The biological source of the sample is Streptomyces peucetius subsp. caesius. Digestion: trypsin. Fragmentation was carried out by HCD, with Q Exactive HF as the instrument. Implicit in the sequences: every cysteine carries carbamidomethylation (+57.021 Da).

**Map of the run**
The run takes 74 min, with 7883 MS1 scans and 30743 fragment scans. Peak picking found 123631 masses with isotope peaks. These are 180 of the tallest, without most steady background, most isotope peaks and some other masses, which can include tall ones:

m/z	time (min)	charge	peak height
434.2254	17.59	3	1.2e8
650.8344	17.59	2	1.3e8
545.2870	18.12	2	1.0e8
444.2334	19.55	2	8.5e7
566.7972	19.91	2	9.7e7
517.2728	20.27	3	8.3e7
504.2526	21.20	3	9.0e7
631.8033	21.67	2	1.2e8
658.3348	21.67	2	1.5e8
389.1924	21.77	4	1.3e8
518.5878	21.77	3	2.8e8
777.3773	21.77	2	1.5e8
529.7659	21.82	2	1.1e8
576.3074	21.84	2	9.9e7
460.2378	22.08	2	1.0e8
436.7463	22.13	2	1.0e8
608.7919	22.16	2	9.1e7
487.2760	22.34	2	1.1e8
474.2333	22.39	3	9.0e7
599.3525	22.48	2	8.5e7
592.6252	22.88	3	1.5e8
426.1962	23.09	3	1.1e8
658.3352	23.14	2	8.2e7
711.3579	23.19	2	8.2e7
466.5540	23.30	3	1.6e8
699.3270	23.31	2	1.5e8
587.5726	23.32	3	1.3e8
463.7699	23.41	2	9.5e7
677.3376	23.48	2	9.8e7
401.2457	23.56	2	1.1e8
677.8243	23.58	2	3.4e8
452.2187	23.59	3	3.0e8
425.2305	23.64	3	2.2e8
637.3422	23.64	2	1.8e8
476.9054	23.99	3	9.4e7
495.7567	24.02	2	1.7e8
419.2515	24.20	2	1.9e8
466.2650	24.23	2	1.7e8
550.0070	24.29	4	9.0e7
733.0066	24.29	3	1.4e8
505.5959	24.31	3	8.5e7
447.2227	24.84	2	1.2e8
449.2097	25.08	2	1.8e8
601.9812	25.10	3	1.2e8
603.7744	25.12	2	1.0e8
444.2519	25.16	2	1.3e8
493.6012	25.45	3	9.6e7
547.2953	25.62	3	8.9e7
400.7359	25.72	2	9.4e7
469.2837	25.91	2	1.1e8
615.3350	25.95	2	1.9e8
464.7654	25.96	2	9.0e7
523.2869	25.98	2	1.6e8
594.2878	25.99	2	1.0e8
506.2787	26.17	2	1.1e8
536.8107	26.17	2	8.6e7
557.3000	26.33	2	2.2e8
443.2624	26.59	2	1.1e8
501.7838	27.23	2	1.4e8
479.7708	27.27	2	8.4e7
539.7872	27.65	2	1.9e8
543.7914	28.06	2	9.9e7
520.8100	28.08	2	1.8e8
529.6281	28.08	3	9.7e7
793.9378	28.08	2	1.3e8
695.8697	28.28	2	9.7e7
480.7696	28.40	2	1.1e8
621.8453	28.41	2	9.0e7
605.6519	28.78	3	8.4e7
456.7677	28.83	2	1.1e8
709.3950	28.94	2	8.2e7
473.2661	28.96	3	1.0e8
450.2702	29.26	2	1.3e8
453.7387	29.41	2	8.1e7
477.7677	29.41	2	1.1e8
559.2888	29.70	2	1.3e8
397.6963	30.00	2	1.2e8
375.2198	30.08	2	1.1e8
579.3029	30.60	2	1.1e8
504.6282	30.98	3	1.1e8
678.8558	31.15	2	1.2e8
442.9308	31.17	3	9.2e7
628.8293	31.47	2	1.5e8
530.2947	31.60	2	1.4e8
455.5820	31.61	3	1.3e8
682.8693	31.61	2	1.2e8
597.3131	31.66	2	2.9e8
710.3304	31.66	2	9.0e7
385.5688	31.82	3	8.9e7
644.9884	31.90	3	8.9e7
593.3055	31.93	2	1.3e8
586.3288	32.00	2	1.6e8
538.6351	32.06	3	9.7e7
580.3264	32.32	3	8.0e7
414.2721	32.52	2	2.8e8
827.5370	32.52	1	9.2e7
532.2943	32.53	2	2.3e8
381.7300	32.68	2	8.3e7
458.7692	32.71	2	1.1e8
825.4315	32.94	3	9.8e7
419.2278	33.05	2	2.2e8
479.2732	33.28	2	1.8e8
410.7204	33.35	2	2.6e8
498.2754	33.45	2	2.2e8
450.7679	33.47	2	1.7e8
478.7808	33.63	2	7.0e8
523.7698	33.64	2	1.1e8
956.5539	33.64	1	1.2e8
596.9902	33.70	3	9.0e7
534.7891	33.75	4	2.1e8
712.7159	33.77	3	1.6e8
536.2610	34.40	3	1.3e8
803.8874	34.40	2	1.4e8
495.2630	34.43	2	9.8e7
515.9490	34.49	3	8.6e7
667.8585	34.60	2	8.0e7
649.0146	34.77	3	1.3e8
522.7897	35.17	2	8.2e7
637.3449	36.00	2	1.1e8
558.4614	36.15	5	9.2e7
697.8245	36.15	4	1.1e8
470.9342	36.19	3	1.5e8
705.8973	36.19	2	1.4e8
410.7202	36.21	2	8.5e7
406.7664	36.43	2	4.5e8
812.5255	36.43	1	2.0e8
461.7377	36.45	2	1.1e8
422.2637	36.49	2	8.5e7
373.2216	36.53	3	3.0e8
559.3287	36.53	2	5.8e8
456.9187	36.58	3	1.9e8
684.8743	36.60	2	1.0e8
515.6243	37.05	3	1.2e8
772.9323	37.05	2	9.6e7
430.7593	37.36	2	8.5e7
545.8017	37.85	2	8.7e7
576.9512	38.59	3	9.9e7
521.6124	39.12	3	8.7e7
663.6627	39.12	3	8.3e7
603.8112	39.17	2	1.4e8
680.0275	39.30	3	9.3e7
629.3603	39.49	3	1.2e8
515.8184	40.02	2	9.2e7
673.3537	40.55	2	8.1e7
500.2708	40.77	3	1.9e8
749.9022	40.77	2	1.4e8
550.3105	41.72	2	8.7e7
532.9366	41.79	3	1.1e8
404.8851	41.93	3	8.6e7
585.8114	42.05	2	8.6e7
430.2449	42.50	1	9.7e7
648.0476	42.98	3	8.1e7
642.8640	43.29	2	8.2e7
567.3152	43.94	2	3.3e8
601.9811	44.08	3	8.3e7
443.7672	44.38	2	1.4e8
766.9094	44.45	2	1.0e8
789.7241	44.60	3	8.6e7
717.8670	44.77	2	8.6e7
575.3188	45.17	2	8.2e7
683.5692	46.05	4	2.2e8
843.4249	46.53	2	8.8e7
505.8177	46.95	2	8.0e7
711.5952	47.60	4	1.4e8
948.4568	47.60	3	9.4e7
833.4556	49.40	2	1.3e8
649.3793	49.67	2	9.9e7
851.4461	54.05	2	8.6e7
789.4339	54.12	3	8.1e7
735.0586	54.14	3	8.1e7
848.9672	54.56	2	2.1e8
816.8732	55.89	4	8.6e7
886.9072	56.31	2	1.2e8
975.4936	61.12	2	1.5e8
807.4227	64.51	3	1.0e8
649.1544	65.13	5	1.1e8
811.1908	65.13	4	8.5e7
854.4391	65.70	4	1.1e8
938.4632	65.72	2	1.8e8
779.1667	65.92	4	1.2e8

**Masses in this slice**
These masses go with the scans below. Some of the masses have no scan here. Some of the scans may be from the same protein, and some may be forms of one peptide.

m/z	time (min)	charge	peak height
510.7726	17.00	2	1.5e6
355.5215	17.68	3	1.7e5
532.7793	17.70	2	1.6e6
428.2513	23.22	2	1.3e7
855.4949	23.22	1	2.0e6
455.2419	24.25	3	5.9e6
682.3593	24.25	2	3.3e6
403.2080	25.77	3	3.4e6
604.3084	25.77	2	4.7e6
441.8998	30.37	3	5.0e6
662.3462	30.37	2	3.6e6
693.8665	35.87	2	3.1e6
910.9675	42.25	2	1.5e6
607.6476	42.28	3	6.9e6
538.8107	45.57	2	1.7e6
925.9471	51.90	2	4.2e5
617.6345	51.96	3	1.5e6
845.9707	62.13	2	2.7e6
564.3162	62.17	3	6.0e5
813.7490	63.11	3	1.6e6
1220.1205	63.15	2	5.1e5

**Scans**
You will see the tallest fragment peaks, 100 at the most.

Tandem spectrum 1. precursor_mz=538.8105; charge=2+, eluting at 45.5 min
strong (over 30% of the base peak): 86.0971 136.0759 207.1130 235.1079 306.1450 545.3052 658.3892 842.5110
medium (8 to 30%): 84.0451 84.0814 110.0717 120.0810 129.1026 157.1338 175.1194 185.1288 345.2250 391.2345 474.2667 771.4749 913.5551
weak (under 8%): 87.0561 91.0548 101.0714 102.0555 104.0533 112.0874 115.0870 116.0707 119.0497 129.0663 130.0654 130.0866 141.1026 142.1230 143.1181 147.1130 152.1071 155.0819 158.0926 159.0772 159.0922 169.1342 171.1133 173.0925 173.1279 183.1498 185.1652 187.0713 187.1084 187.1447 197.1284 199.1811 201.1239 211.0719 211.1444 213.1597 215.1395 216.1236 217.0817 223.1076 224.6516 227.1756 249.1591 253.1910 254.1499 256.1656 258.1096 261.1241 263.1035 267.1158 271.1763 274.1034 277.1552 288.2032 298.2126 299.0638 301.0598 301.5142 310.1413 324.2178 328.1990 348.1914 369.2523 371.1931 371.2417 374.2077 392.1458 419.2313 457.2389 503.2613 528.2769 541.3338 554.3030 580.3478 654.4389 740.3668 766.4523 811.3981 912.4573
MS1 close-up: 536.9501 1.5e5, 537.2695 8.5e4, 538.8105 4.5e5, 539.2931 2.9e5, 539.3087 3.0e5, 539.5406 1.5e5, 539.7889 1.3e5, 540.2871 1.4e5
Candidates, best first:
#1 YAAILAEGLR (prob. 0.99)
Source protein: Glycine dehydrogenase (decarboxylating) (gcvP, A0ABY6I1X6)
Assignments:
m/z 84.05: E-H2O immonium
m/z 86.10: L/I immonium
m/z 102.06: E immonium
m/z 112.09: R-NH3 immonium
m/z 136.08: Y immonium
m/z 143.12: int GL-CO
m/z 157.13: int AI-CO
m/z 158.09: y1-NH3
m/z 159.08: int EG-CO
m/z 171.11: int GL
m/z 175.12: y1
m/z 185.13: int AI
m/z 187.07: int EG
m/z 199.18: int IL-CO
m/z 207.11: a2
m/z 227.18: int IL
m/z 235.11: b2
m/z 256.17: int AAI
m/z 258.11: int AEG
m/z 271.18: y2-NH3
m/z 288.20: y2
m/z 298.21: int AIL
m/z 306.15: b3
m/z 328.20: y3-NH3
m/z 345.23: y3
m/z 369.25: int AAIL
m/z 371.19: int LAEG
m/z 391.23: a4
m/z 419.23: b4
m/z 457.24: y4-NH3
m/z 474.27: y4
m/z 528.28: y5-NH3
m/z 545.31: y5
m/z 658.39: y6
m/z 771.47: y7
m/z 842.51: y8
m/z 913.56: y9

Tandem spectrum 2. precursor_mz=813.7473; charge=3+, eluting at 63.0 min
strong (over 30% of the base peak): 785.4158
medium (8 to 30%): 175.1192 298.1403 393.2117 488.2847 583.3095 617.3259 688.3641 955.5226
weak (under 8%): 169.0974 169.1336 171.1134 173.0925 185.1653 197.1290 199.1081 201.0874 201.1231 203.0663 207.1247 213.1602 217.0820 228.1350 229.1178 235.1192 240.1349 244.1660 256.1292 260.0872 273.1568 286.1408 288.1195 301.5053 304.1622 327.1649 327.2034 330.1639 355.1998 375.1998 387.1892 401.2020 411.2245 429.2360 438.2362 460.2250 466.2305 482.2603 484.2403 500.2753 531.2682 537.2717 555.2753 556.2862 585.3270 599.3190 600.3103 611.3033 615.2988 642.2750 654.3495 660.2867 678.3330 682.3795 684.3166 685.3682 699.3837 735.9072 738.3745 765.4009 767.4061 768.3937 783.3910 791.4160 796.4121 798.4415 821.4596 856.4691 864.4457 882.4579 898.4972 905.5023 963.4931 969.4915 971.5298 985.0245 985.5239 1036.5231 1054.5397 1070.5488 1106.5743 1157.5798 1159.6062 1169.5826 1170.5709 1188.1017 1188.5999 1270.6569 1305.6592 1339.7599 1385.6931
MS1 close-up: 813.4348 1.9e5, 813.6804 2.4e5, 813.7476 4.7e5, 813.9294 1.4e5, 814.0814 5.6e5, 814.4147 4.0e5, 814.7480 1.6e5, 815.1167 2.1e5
Candidates, best first:
#1 AEPTGVEVVTADLSDGIPAEIAER (prob. 0.99)
Source protein: Glycine dehydrogenase (decarboxylating) (gcvP, A0ABY6I1X6)
Assignments:
m/z 169.10: int PA
m/z 171.11: int GI
m/z 173.09: a2
m/z 175.12: y1
m/z 199.11: int PT
m/z 201.09: b2
m/z 201.12: int VT
m/z 203.07: int SD
m/z 229.12: int VE
m/z 256.13: int PTG
m/z 260.09: int SDG
m/z 286.14: int GVE
m/z 288.12: int TAD
m/z 298.14: b3
m/z 304.16: y2
m/z 355.20: int PTGV
m/z 375.20: y3
m/z 387.19: int TGVE
m/z 393.21: y7++
m/z 401.20: int TADL
m/z 411.22: int IPAE
m/z 429.24: int EVVT
m/z 482.26: int PAEIA
m/z 484.24: int PTGVE
m/z 488.28: y4
m/z 537.27: b6-H2O
m/z 555.28: b6
m/z 583.31: int PTGVEV
m/z 599.32: y5-H2O
m/z 611.30: int PAEIAE
m/z 617.33: y5
m/z 684.32: b7
m/z 688.36: y6
m/z 767.41: y7-H2O
m/z 768.39: y7-NH3
m/z 783.39: b8
m/z 785.42: y7
m/z 864.45: b9-H2O
m/z 882.46: b9
m/z 898.50: y8
m/z 955.52: y9
m/z 1036.52: b11-H2O
m/z 1054.54: b11
m/z 1070.55: y10
m/z 1157.58: y11
m/z 1270.66: y12
m/z 1385.69: y13

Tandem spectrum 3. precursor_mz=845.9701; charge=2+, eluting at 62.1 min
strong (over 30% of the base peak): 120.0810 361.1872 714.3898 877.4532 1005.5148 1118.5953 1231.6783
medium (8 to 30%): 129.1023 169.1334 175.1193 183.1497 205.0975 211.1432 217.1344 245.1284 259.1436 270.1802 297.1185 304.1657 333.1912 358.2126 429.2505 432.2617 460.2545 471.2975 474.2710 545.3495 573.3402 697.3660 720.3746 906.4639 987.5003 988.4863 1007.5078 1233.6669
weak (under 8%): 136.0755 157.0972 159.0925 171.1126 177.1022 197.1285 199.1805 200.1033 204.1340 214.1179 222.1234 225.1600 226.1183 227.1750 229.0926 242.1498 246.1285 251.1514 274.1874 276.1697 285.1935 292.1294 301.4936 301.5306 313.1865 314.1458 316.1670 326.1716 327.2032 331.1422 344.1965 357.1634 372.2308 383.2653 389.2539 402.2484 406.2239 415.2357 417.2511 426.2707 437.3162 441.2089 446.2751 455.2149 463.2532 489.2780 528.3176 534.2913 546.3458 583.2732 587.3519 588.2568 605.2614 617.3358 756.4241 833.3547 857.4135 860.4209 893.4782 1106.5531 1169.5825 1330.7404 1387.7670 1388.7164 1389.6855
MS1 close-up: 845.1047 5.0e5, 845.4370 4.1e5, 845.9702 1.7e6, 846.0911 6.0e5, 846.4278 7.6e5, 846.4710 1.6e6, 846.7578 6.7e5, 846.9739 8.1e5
Candidates, best first:
#1 GVFGVLLQYPGASGAVR (prob. 0.99)
Source protein: Glycine dehydrogenase (decarboxylating) (gcvP, A0ABY6I1X6)
Assignments:
m/z 120.08: F immonium
m/z 129.10: a2
m/z 136.08: Y immonium
m/z 157.10: b2
m/z 171.11: int AV
m/z 175.12: y1
m/z 177.10: int FG-CO
m/z 199.18: int LL-CO
m/z 205.10: int FG
m/z 226.12: int PGA
m/z 227.18: int LL
m/z 242.15: int LQ
m/z 270.18: int GVL
m/z 274.19: y2
m/z 276.17: a3
m/z 292.13: int QY
m/z 304.17: b3
m/z 333.19: a4
m/z 361.19: b4
m/z 383.27: int GVLL
m/z 402.25: y4
m/z 417.25: int FGVL
m/z 432.26: a5
m/z 441.21: int PGASGA
m/z 460.25: b5
m/z 489.28: y5
m/z 573.34: b6
m/z 617.34: y7
m/z 697.37: y8-NH3
m/z 714.39: y8
m/z 860.42: y9-NH3
m/z 877.45: y9
m/z 987.50: y10-H2O
m/z 988.49: y10-NH3
m/z 1005.51: y10
m/z 1118.60: y11
m/z 1231.68: y12
m/z 1330.74: y13
m/z 1387.77: y14

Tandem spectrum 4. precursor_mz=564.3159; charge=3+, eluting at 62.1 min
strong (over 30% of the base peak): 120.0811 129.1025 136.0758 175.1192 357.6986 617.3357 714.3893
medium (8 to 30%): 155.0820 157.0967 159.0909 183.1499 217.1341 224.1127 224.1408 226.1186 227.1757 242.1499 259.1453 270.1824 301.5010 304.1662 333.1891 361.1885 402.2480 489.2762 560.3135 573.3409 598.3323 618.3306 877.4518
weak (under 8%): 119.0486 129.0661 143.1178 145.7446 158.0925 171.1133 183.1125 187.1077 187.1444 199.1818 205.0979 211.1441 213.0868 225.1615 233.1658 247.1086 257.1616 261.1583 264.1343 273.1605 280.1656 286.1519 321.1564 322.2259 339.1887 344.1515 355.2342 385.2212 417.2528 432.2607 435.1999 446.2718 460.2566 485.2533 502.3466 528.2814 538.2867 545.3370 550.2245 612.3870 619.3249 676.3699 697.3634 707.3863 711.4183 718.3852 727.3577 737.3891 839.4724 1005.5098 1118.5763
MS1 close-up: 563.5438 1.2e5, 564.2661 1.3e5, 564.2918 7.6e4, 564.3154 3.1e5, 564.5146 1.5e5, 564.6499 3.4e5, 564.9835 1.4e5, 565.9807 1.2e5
The same neutral mass as scan 3, at another charge and at about the same time. Recurring here: that scan's b6, y1, y4, y5, y7, y8, y9 and y10.
Candidates, best first:
#1 GVFGVLLQYPGASGAVR (prob. 0.99)
Source protein: Glycine dehydrogenase (decarboxylating) (gcvP, A0ABY6I1X6)
Assignments:
m/z 120.08: F immonium
m/z 129.07: int GA
m/z 129.10: a2
m/z 136.08: Y immonium
m/z 143.12: int AV-CO
m/z 155.08: int PG
m/z 157.10: b2
m/z 158.09: y1-NH3
m/z 171.11: int AV
m/z 175.12: y1
m/z 199.18: int LL-CO
m/z 205.10: int FG
m/z 226.12: int PGA
m/z 227.18: int LL
m/z 242.15: int LQ
m/z 257.16: y2-NH3
m/z 270.18: int GVL
m/z 286.15: b3-H2O
m/z 304.17: b3
m/z 355.23: int LLQ
m/z 357.70: y8++
m/z 361.19: b4
m/z 385.22: y4-NH3
m/z 402.25: y4
m/z 417.25: int FGVL
m/z 432.26: a5
m/z 460.26: b5
m/z 489.28: y5
m/z 560.31: y6
m/z 573.34: b6
m/z 617.34: y7
m/z 697.36: y8-NH3
m/z 714.39: y8
m/z 877.45: y9
m/z 1005.51: y10

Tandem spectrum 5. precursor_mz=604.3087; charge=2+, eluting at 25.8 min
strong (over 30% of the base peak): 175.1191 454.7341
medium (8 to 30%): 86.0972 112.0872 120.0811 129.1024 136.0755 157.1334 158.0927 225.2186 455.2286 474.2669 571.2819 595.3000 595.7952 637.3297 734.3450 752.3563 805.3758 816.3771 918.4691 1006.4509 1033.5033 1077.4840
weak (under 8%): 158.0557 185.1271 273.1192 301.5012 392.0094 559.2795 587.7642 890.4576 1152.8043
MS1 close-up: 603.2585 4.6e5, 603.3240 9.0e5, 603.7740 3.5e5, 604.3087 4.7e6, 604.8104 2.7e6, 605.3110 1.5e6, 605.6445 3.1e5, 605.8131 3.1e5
Candidates, best first:
#1 LADRDYALDR (prob. 0.99)
Source protein: Glycine dehydrogenase (decarboxylating) (gcvP, A0ABY6I1X6)
Assignments:
m/z 86.10: L/I immonium
m/z 112.09: R-NH3 immonium
m/z 136.08: Y immonium
m/z 157.13: a2
m/z 158.09: y1-NH3
m/z 175.12: y1
m/z 185.13: b2
m/z 273.12: y2-NH3
m/z 454.73: y7++
m/z 474.27: y4
m/z 571.28: b5
m/z 595.30: precursor-H2O++
m/z 595.80: precursor-NH3++
m/z 637.33: y5
m/z 734.35: b6
m/z 752.36: y6
m/z 805.38: b7
m/z 890.46: y7-H2O
m/z 918.47: b8
m/z 1006.45: y8-NH3
m/z 1033.50: b9
m/z 1077.48: y9-NH3

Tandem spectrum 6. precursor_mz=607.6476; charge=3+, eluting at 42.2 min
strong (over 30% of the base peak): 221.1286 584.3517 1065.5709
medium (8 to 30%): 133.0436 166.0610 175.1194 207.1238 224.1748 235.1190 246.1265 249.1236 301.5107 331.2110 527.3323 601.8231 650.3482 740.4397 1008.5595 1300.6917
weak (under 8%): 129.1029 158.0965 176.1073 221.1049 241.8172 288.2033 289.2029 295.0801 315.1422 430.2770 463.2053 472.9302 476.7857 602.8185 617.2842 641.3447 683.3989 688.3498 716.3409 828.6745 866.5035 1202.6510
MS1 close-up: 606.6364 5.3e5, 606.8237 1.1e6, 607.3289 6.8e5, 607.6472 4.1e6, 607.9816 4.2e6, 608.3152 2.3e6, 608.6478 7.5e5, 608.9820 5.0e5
Candidates, best first:
#1 TFCIPHGGGGPGVGPVGVR (prob. 0.99)
Source protein: Glycine dehydrogenase (decarboxylating) (gcvP, A0ABY6I1X6)
Assignments:
m/z 133.04: C(cam) immonium
m/z 175.12: y1
m/z 207.12: int PH-CO
m/z 221.13: a2
m/z 235.12: int PH
m/z 249.12: b2
m/z 331.21: y3
m/z 430.28: y4
m/z 463.21: int PHGGGG
m/z 527.33: y5
m/z 584.35: y6
m/z 601.82: y14++
m/z 650.35: y15++
m/z 740.44: y8
m/z 1008.56: y12
m/z 1065.57: y13
m/z 1202.65: y14

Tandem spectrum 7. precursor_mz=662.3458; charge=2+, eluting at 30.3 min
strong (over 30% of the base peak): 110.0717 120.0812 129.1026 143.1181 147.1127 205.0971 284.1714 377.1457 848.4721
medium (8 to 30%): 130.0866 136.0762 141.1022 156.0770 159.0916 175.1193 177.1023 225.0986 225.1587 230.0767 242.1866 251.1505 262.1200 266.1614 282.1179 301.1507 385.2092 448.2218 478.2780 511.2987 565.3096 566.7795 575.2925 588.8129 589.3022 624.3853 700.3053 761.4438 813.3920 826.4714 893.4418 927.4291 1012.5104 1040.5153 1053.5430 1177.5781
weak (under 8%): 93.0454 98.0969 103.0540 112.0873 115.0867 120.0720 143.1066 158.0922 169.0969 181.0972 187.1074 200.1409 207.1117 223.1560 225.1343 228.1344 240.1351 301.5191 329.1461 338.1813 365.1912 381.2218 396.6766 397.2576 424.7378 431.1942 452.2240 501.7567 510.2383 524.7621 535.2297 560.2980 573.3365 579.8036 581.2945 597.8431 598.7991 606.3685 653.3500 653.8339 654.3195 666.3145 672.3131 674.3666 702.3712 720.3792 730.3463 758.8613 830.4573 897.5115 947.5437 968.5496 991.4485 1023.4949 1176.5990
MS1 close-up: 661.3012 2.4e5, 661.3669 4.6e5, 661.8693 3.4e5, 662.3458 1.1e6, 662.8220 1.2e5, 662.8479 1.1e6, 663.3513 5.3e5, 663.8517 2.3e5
Candidates, best first:
#1 FGGDVSHLNLHK (prob. 0.99)
Source protein: Glycine dehydrogenase (decarboxylating) (gcvP, A0ABY6I1X6)
Assignments:
m/z 110.07: H immonium
m/z 120.08: F immonium
m/z 129.10: y1-H2O
m/z 130.09: y1-NH3
m/z 147.11: y1
m/z 169.10: int VS-H2O
m/z 177.10: a2
m/z 187.11: int VS
m/z 200.14: int LN-CO
m/z 205.10: b2
m/z 223.16: int HL-CO
m/z 225.10: int SH
m/z 228.13: int LN
m/z 230.08: int GGD
m/z 251.15: int HL
m/z 262.12: b3
m/z 266.16: y2-H2O
m/z 284.17: y2
m/z 329.15: int GGDV
m/z 338.18: int SHL
m/z 365.19: int HLN
m/z 377.15: b4
m/z 381.22: y6++
m/z 397.26: y3
m/z 424.74: y7++
m/z 452.22: int SHLN
m/z 478.28: int HLNL
m/z 511.30: y4
m/z 560.30: y10++
m/z 579.80: y11-H2O++
m/z 588.81: y11++
m/z 624.39: y5
m/z 653.35: precursor-H2O++
m/z 653.83: precursor-NH3++
m/z 672.31: a7
m/z 700.31: b7
m/z 761.44: y6
m/z 813.39: b8
m/z 830.46: y7-H2O
m/z 848.47: y7
m/z 927.43: b9
m/z 947.54: y8
m/z 1023.49: b10-NH3
m/z 1040.52: b10
m/z 1176.60: y11
m/z 1177.58: b11

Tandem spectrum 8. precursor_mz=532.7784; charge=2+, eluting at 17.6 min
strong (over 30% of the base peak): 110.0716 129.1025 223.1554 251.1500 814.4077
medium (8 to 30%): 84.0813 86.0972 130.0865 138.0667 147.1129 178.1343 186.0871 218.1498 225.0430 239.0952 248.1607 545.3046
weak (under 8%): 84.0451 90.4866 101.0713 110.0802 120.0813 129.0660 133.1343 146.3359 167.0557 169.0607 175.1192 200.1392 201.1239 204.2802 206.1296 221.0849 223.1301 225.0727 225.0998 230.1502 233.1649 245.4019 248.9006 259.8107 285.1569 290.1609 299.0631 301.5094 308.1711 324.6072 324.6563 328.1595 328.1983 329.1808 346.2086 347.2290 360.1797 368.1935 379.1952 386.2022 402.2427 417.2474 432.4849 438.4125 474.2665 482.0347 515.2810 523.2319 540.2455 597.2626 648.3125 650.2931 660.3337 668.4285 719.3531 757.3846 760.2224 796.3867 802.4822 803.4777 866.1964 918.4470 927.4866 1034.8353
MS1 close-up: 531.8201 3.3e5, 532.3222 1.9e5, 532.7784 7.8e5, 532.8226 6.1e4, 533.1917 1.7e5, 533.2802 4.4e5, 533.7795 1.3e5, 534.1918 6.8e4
Candidates, best first:
#1 HIGPDAGAQAK (prob. 0.99)
Source protein: Glycine dehydrogenase (decarboxylating) (gcvP, A0ABY6I1X6)
Assignments:
m/z 84.05: Q-NH3 immonium
m/z 84.08: K-NH3 immonium
m/z 86.10: L/I immonium
m/z 101.07: Q immonium
m/z 110.07: H immonium
m/z 129.07: int AG
m/z 129.10: y1-H2O
m/z 130.09: y1-NH3
m/z 147.11: y1
m/z 200.14: y2-H2O
m/z 201.12: y2-NH3
m/z 218.15: y2
m/z 223.16: a2
m/z 251.15: b2
m/z 290.16: b3-H2O
m/z 308.17: b3
m/z 324.66: b7++
m/z 328.16: int AGAQ
m/z 328.20: y3-H2O
m/z 329.18: y3-NH3
m/z 346.21: y3
m/z 360.18: b8++
m/z 379.20: y8++
m/z 417.25: y4
m/z 474.27: y5
m/z 540.25: int PDAGAQ
m/z 545.30: y6
m/z 648.31: b7
m/z 660.33: y7
m/z 719.35: b8
m/z 757.38: y8
m/z 796.39: y9-H2O
m/z 814.41: y9
m/z 918.45: b10
m/z 927.49: y10

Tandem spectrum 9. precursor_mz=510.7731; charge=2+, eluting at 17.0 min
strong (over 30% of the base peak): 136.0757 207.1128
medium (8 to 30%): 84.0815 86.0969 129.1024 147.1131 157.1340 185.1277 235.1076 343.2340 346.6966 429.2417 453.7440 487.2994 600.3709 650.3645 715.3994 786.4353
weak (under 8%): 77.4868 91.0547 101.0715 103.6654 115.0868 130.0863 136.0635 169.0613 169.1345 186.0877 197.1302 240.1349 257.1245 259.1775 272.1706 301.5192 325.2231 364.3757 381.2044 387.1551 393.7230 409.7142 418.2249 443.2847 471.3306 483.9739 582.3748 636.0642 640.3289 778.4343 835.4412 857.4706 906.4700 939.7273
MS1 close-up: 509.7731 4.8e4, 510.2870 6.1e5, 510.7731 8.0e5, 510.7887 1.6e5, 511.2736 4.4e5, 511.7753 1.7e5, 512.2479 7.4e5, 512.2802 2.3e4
Candidates, best first:
#1 YAADEKPVK (prob. 0.99)
Assignments:
m/z 84.08: K-NH3 immonium
m/z 129.10: y1-H2O
m/z 130.09: y1-NH3
m/z 136.08: Y immonium
m/z 147.11: y1
m/z 169.13: int PV-CO
m/z 197.13: int PV
m/z 207.11: a2
m/z 235.11: b2
m/z 325.22: y3-H2O
m/z 343.23: y3
m/z 393.72: y7++
m/z 429.24: y8++
m/z 471.33: y4
m/z 600.37: y5
m/z 715.40: y6
m/z 786.44: y7
m/z 857.47: y8

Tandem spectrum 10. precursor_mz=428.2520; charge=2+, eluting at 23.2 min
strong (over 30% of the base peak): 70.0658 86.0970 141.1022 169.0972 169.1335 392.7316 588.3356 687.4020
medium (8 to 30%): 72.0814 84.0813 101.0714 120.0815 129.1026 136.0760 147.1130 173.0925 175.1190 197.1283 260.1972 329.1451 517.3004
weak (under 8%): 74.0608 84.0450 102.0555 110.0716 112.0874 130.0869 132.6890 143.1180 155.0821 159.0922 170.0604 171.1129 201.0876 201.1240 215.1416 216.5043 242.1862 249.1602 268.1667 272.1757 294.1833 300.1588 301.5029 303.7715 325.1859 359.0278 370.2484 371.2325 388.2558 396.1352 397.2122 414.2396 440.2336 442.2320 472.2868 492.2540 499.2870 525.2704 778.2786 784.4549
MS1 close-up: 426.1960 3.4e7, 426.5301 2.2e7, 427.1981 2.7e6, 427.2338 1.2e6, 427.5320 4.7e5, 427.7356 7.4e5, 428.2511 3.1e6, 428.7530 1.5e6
Candidates, best first:
#1 APVAEQLK (prob. 0.99)
Assignments:
m/z 70.07: P immonium
m/z 72.08: V immonium
m/z 84.05: E-H2O immonium
m/z 84.08: K-NH3 immonium
m/z 86.10: L/I immonium
m/z 101.07: Q immonium
m/z 102.06: E immonium
m/z 129.10: y1-H2O
m/z 130.09: y1-NH3
m/z 141.10: a2
m/z 143.12: int VA-CO
m/z 147.11: y1
m/z 169.10: b2
m/z 169.13: int PV-CO
m/z 171.11: int VA
m/z 173.09: int AE-CO
m/z 197.13: int PV
m/z 201.09: int AE
m/z 242.19: y2-H2O
m/z 260.20: y2
m/z 268.17: b3
m/z 329.15: int AEQ
m/z 370.25: y3-H2O
m/z 371.23: y3-NH3
m/z 388.26: y3
m/z 392.73: y7++
m/z 442.23: int AEQL
m/z 499.29: y4-H2O
m/z 517.30: y4
m/z 525.27: int PVAEQ
m/z 588.34: y5
m/z 687.40: y6
m/z 784.45: y7

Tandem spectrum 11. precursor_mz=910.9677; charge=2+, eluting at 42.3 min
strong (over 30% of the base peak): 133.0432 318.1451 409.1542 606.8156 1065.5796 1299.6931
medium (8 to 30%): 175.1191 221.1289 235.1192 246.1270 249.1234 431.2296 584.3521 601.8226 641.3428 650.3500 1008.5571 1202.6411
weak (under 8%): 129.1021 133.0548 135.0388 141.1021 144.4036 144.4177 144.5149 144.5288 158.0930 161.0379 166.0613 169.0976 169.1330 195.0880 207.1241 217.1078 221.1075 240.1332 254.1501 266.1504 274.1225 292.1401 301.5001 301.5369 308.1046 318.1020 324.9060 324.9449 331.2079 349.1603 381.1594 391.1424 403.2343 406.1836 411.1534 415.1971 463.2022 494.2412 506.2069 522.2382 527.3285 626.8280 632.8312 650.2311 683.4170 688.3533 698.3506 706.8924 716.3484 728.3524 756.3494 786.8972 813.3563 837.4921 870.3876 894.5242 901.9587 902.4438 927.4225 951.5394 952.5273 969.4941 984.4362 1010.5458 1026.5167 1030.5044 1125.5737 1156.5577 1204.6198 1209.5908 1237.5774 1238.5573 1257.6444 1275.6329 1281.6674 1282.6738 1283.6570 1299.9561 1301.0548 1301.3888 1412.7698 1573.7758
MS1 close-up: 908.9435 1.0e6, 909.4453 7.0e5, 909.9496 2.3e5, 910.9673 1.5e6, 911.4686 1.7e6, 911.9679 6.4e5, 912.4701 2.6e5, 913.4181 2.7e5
Same neutral mass as scan 6, in a different charge state and at about the same time. The peaks in common include scan 6's y3, y5, y6, y12, y13, y14, y14++ and y15++.
Candidates, best first:
#1 TFCIPHGGGGPGVGPVGVR (prob. 0.99)
Source protein: Glycine dehydrogenase (decarboxylating) (gcvP, A0ABY6I1X6)
Assignments:
m/z 133.04: C(cam) immonium
m/z 158.09: y1-NH3
m/z 175.12: y1
m/z 195.09: int HG
m/z 207.12: int PH-CO
m/z 221.13: a2
m/z 235.12: int PH
m/z 246.13: int CI-CO
m/z 249.12: b2
m/z 254.15: int PGV
m/z 274.12: int CI
m/z 292.14: int PHG
m/z 308.10: int FC
m/z 331.21: y3
m/z 349.16: int PHGG
m/z 381.16: a3
m/z 391.14: b3-H2O
m/z 406.18: int PHGGG
m/z 409.15: b3
m/z 463.20: int PHGGGG
m/z 494.24: a4
m/z 522.24: b4
m/z 527.33: y5
m/z 584.35: y6
m/z 601.82: y14++
m/z 650.35: y15++
m/z 683.42: y7
m/z 706.89: y16++
m/z 728.35: a6
m/z 756.35: b6
m/z 837.49: y9
m/z 870.39: b8
m/z 894.52: y10
m/z 901.96: precursor-H2O++
m/z 902.44: precursor-NH3++
m/z 927.42: b9
m/z 951.54: y11
m/z 984.44: b10
m/z 1008.56: y12
m/z 1065.58: y13
m/z 1202.64: y14
m/z 1209.59: a13
m/z 1237.58: b13
m/z 1282.67: y15-NH3
m/z 1299.69: y15
m/z 1412.77: y16

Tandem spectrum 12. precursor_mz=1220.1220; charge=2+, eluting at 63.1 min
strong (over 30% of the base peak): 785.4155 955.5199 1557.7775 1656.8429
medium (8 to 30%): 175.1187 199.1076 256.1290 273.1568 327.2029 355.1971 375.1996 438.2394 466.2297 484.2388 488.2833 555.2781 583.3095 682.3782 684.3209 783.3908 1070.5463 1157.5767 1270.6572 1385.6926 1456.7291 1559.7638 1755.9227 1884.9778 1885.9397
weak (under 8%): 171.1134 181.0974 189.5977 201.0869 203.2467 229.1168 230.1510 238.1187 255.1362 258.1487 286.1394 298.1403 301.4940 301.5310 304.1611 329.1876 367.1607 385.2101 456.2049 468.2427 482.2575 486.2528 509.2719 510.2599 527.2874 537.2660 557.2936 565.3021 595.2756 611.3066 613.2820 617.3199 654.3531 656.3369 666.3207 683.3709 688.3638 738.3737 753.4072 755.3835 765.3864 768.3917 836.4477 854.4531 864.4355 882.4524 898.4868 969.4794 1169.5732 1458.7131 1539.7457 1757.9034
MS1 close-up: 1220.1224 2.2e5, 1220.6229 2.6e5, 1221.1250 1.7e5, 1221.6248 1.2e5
The same neutral mass as scan 2, at another charge and at about the same time. The peaks in common include scan 2's y5, y6, y7, y9, y10, y11, y12 and y13.
Candidates, best first:
#1 AEPTGVEVVTADLSDGIPAEIAER (prob. 0.99)
Source protein: Glycine dehydrogenase (decarboxylating) (gcvP, A0ABY6I1X6)
Assignments:
m/z 171.11: int GI
m/z 175.12: y1
m/z 181.10: int PT-H2O
m/z 199.11: int PT
m/z 201.09: b2
m/z 229.12: int VE
m/z 238.12: int PTG-H2O
m/z 256.13: int PTG
m/z 286.14: int GVE
m/z 298.14: b3
m/z 304.16: y2
m/z 355.20: int PTGV
m/z 375.20: y3
m/z 385.21: int GVEV
m/z 456.20: b5
m/z 482.26: int PAEIA
m/z 484.24: int PTGVE
m/z 488.28: y4
m/z 537.27: b6-H2O
m/z 555.28: b6
m/z 583.31: int PTGVEV
m/z 611.31: int PAEIAE
m/z 617.32: y5
m/z 684.32: b7
m/z 688.36: y6
m/z 765.39: b8-H2O
m/z 768.39: y7-NH3
m/z 783.39: b8
m/z 785.42: y7
m/z 882.45: b9
m/z 955.52: y9
m/z 1070.55: y10
m/z 1157.58: y11
m/z 1169.57: b12
m/z 1270.66: y12
m/z 1385.69: y13
m/z 1456.73: y14
m/z 1557.78: y15
m/z 1656.84: y16
m/z 1755.92: y17
m/z 1884.98: y18

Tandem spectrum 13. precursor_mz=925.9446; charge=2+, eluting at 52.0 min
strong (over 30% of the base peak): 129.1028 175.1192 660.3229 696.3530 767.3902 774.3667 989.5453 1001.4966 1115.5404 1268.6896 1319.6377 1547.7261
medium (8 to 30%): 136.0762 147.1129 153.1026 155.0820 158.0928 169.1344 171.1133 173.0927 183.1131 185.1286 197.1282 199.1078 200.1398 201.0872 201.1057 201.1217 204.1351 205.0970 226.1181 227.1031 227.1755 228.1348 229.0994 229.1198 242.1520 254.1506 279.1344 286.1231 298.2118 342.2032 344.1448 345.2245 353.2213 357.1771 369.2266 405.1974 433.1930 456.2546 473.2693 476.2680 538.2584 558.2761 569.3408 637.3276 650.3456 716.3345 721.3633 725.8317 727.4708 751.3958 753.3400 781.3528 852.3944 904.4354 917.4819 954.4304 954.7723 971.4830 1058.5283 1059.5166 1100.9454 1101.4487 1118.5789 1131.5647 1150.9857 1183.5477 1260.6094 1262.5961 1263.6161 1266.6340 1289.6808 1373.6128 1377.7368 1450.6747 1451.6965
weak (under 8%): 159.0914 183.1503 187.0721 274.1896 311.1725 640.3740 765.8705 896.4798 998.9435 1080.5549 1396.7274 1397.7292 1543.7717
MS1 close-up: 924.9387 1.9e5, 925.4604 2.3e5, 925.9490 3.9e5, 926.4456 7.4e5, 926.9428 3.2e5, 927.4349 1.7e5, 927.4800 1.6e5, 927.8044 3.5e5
Candidates, best first:
#1 FGVPMGFGGPHAGYMAVR (prob. 0.99)
Source protein: Glycine dehydrogenase (decarboxylating) (gcvP, A0ABY6I1X6)
Assignments:
m/z 136.08: Y immonium
m/z 158.09: y1-NH3
m/z 175.12: y1
m/z 205.10: b2
m/z 254.15: int GVP
m/z 274.19: y2
m/z 286.12: int PMG
m/z 345.22: y3
m/z 433.19: int PMGF
m/z 476.27: y4
m/z 558.28: y11++
m/z 660.32: y13++
m/z 696.35: y6
m/z 725.83: y14++
m/z 767.39: y7
m/z 774.37: y15++
m/z 852.39: y17++
m/z 904.44: y8
m/z 1001.50: y9
m/z 1058.53: y10
m/z 1115.54: y11
m/z 1262.60: y12
m/z 1319.64: y13
m/z 1450.67: y14
m/z 1547.73: y15

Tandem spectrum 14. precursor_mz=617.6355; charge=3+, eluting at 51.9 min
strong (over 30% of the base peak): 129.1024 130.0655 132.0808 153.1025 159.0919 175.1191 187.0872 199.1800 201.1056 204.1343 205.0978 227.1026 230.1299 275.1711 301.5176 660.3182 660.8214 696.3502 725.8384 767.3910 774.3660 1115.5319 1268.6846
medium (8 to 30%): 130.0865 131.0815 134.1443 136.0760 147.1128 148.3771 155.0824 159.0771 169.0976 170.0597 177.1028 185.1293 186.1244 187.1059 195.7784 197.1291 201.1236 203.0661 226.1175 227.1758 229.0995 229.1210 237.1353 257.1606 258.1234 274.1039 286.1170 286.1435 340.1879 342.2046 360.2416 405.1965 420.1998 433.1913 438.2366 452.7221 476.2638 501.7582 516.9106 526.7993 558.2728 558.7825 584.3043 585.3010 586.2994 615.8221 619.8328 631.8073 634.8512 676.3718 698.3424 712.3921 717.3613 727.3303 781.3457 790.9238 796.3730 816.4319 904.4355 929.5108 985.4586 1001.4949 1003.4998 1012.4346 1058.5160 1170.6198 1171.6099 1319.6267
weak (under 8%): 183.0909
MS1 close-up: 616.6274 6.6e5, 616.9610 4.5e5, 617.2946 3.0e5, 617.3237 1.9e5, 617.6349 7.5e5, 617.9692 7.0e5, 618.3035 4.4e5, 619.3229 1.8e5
Same neutral mass as scan 13, in a different charge state and at about the same time. Recurring here: that scan's y9, y10, y11, y11++, y13, y13++, y14++ and y15++.
Candidates, best first:
#1 FGVPMGFGGPHAGYMAVR (prob. 0.99)
Source protein: Glycine dehydrogenase (decarboxylating) (gcvP, A0ABY6I1X6)
Assignments:
m/z 136.08: Y immonium
m/z 175.12: y1
m/z 177.10: a2
m/z 187.09: b2-H2O
m/z 205.10: b2
m/z 257.16: y2-NH3
m/z 433.19: int PMGF
m/z 452.72: y8++
m/z 476.26: y4
m/z 558.27: y11++
m/z 631.81: y12++
m/z 660.32: y13++
m/z 660.82: y13++ isotope
m/z 696.35: y6
m/z 725.84: y14++
m/z 767.39: y7
m/z 774.37: y15++
m/z 904.44: y8
m/z 1001.49: y9
m/z 1058.52: y10
m/z 1115.53: y11
m/z 1319.63: y13

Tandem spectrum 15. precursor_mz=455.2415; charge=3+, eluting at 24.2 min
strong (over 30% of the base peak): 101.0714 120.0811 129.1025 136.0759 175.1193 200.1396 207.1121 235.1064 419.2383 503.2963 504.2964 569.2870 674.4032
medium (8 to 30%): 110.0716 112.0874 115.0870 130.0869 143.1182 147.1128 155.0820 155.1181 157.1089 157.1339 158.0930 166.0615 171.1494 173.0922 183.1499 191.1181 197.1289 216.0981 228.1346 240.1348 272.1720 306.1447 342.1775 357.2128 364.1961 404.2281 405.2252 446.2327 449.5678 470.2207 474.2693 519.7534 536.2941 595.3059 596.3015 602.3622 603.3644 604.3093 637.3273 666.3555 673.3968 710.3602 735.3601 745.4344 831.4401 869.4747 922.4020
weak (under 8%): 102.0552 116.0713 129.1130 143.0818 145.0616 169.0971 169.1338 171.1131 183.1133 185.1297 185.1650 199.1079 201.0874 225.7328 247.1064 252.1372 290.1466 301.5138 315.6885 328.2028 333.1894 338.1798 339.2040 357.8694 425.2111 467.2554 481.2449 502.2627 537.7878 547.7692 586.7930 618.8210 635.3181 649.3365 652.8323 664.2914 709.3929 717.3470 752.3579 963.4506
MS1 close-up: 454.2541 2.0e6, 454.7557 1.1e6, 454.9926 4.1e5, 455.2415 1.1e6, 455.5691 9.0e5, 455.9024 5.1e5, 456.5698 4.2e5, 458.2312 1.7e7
Relative to scan 5, this peptide measures about 156.10 Da heavier. The peaks in common include that scan's y1, y4, y5 and y6.
Candidates, best first:
#1 RLADRDYALDR (prob. 0.99)
Source protein: Glycine dehydrogenase (decarboxylating) (gcvP, A0ABY6I1X6)
Assignments:
m/z 112.09: R-NH3 immonium
m/z 129.11: a1
m/z 136.08: Y immonium
m/z 157.11: y1-H2O
m/z 158.09: y1-NH3
m/z 175.12: y1
m/z 290.15: y2
m/z 364.20: b6++
m/z 449.57: precursor-NH3+++
m/z 474.27: y4
m/z 481.24: b8++
m/z 537.79: b9++
m/z 547.77: y9++
m/z 586.79: b10-NH3++
m/z 595.31: b10++
m/z 604.31: y10++
m/z 637.33: y5
m/z 710.36: b6-NH3
m/z 752.36: y6

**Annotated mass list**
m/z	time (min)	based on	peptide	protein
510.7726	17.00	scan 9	YAADEKPVK	-
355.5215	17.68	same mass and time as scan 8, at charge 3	HIGPDAGAQAK	gcvP
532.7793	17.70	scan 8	HIGPDAGAQAK	gcvP
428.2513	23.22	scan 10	APVAEQLK	-
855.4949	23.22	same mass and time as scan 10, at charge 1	APVAEQLK	-
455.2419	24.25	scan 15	RLADRDYALDR	gcvP
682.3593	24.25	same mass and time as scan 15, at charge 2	RLADRDYALDR	gcvP
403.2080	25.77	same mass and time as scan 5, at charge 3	LADRDYALDR	gcvP
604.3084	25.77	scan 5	LADRDYALDR	gcvP
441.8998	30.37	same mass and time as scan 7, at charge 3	FGGDVSHLNLHK	gcvP
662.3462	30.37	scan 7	FGGDVSHLNLHK	gcvP
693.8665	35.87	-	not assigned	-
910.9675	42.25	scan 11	TFCIPHGGGGPGVGPVGVR	gcvP
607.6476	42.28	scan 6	TFCIPHGGGGPGVGPVGVR	gcvP
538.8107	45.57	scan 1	YAAILAEGLR	gcvP
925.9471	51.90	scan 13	FGVPMGFGGPHAGYMAVR	gcvP
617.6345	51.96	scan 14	FGVPMGFGGPHAGYMAVR	gcvP
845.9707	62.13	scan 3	GVFGVLLQYPGASGAVR	gcvP
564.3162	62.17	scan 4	GVFGVLLQYPGASGAVR	gcvP
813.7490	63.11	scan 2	AEPTGVEVVTADLSDGIPAEIAER	gcvP
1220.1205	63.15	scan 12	AEPTGVEVVTADLSDGIPAEIAER	gcvP

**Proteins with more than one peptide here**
- Scans 1, 2, 3, 4, 5, 6, 7, 8, 11, 12, 13, 14 and 15: 9 peptides of Glycine dehydrogenase (decarboxylating) (gcvP, A0ABY6I1X6). These scans cover residues 21-31, 193-233, 279-296, 373-382, 495-505 and 698-728 of its 961 residues.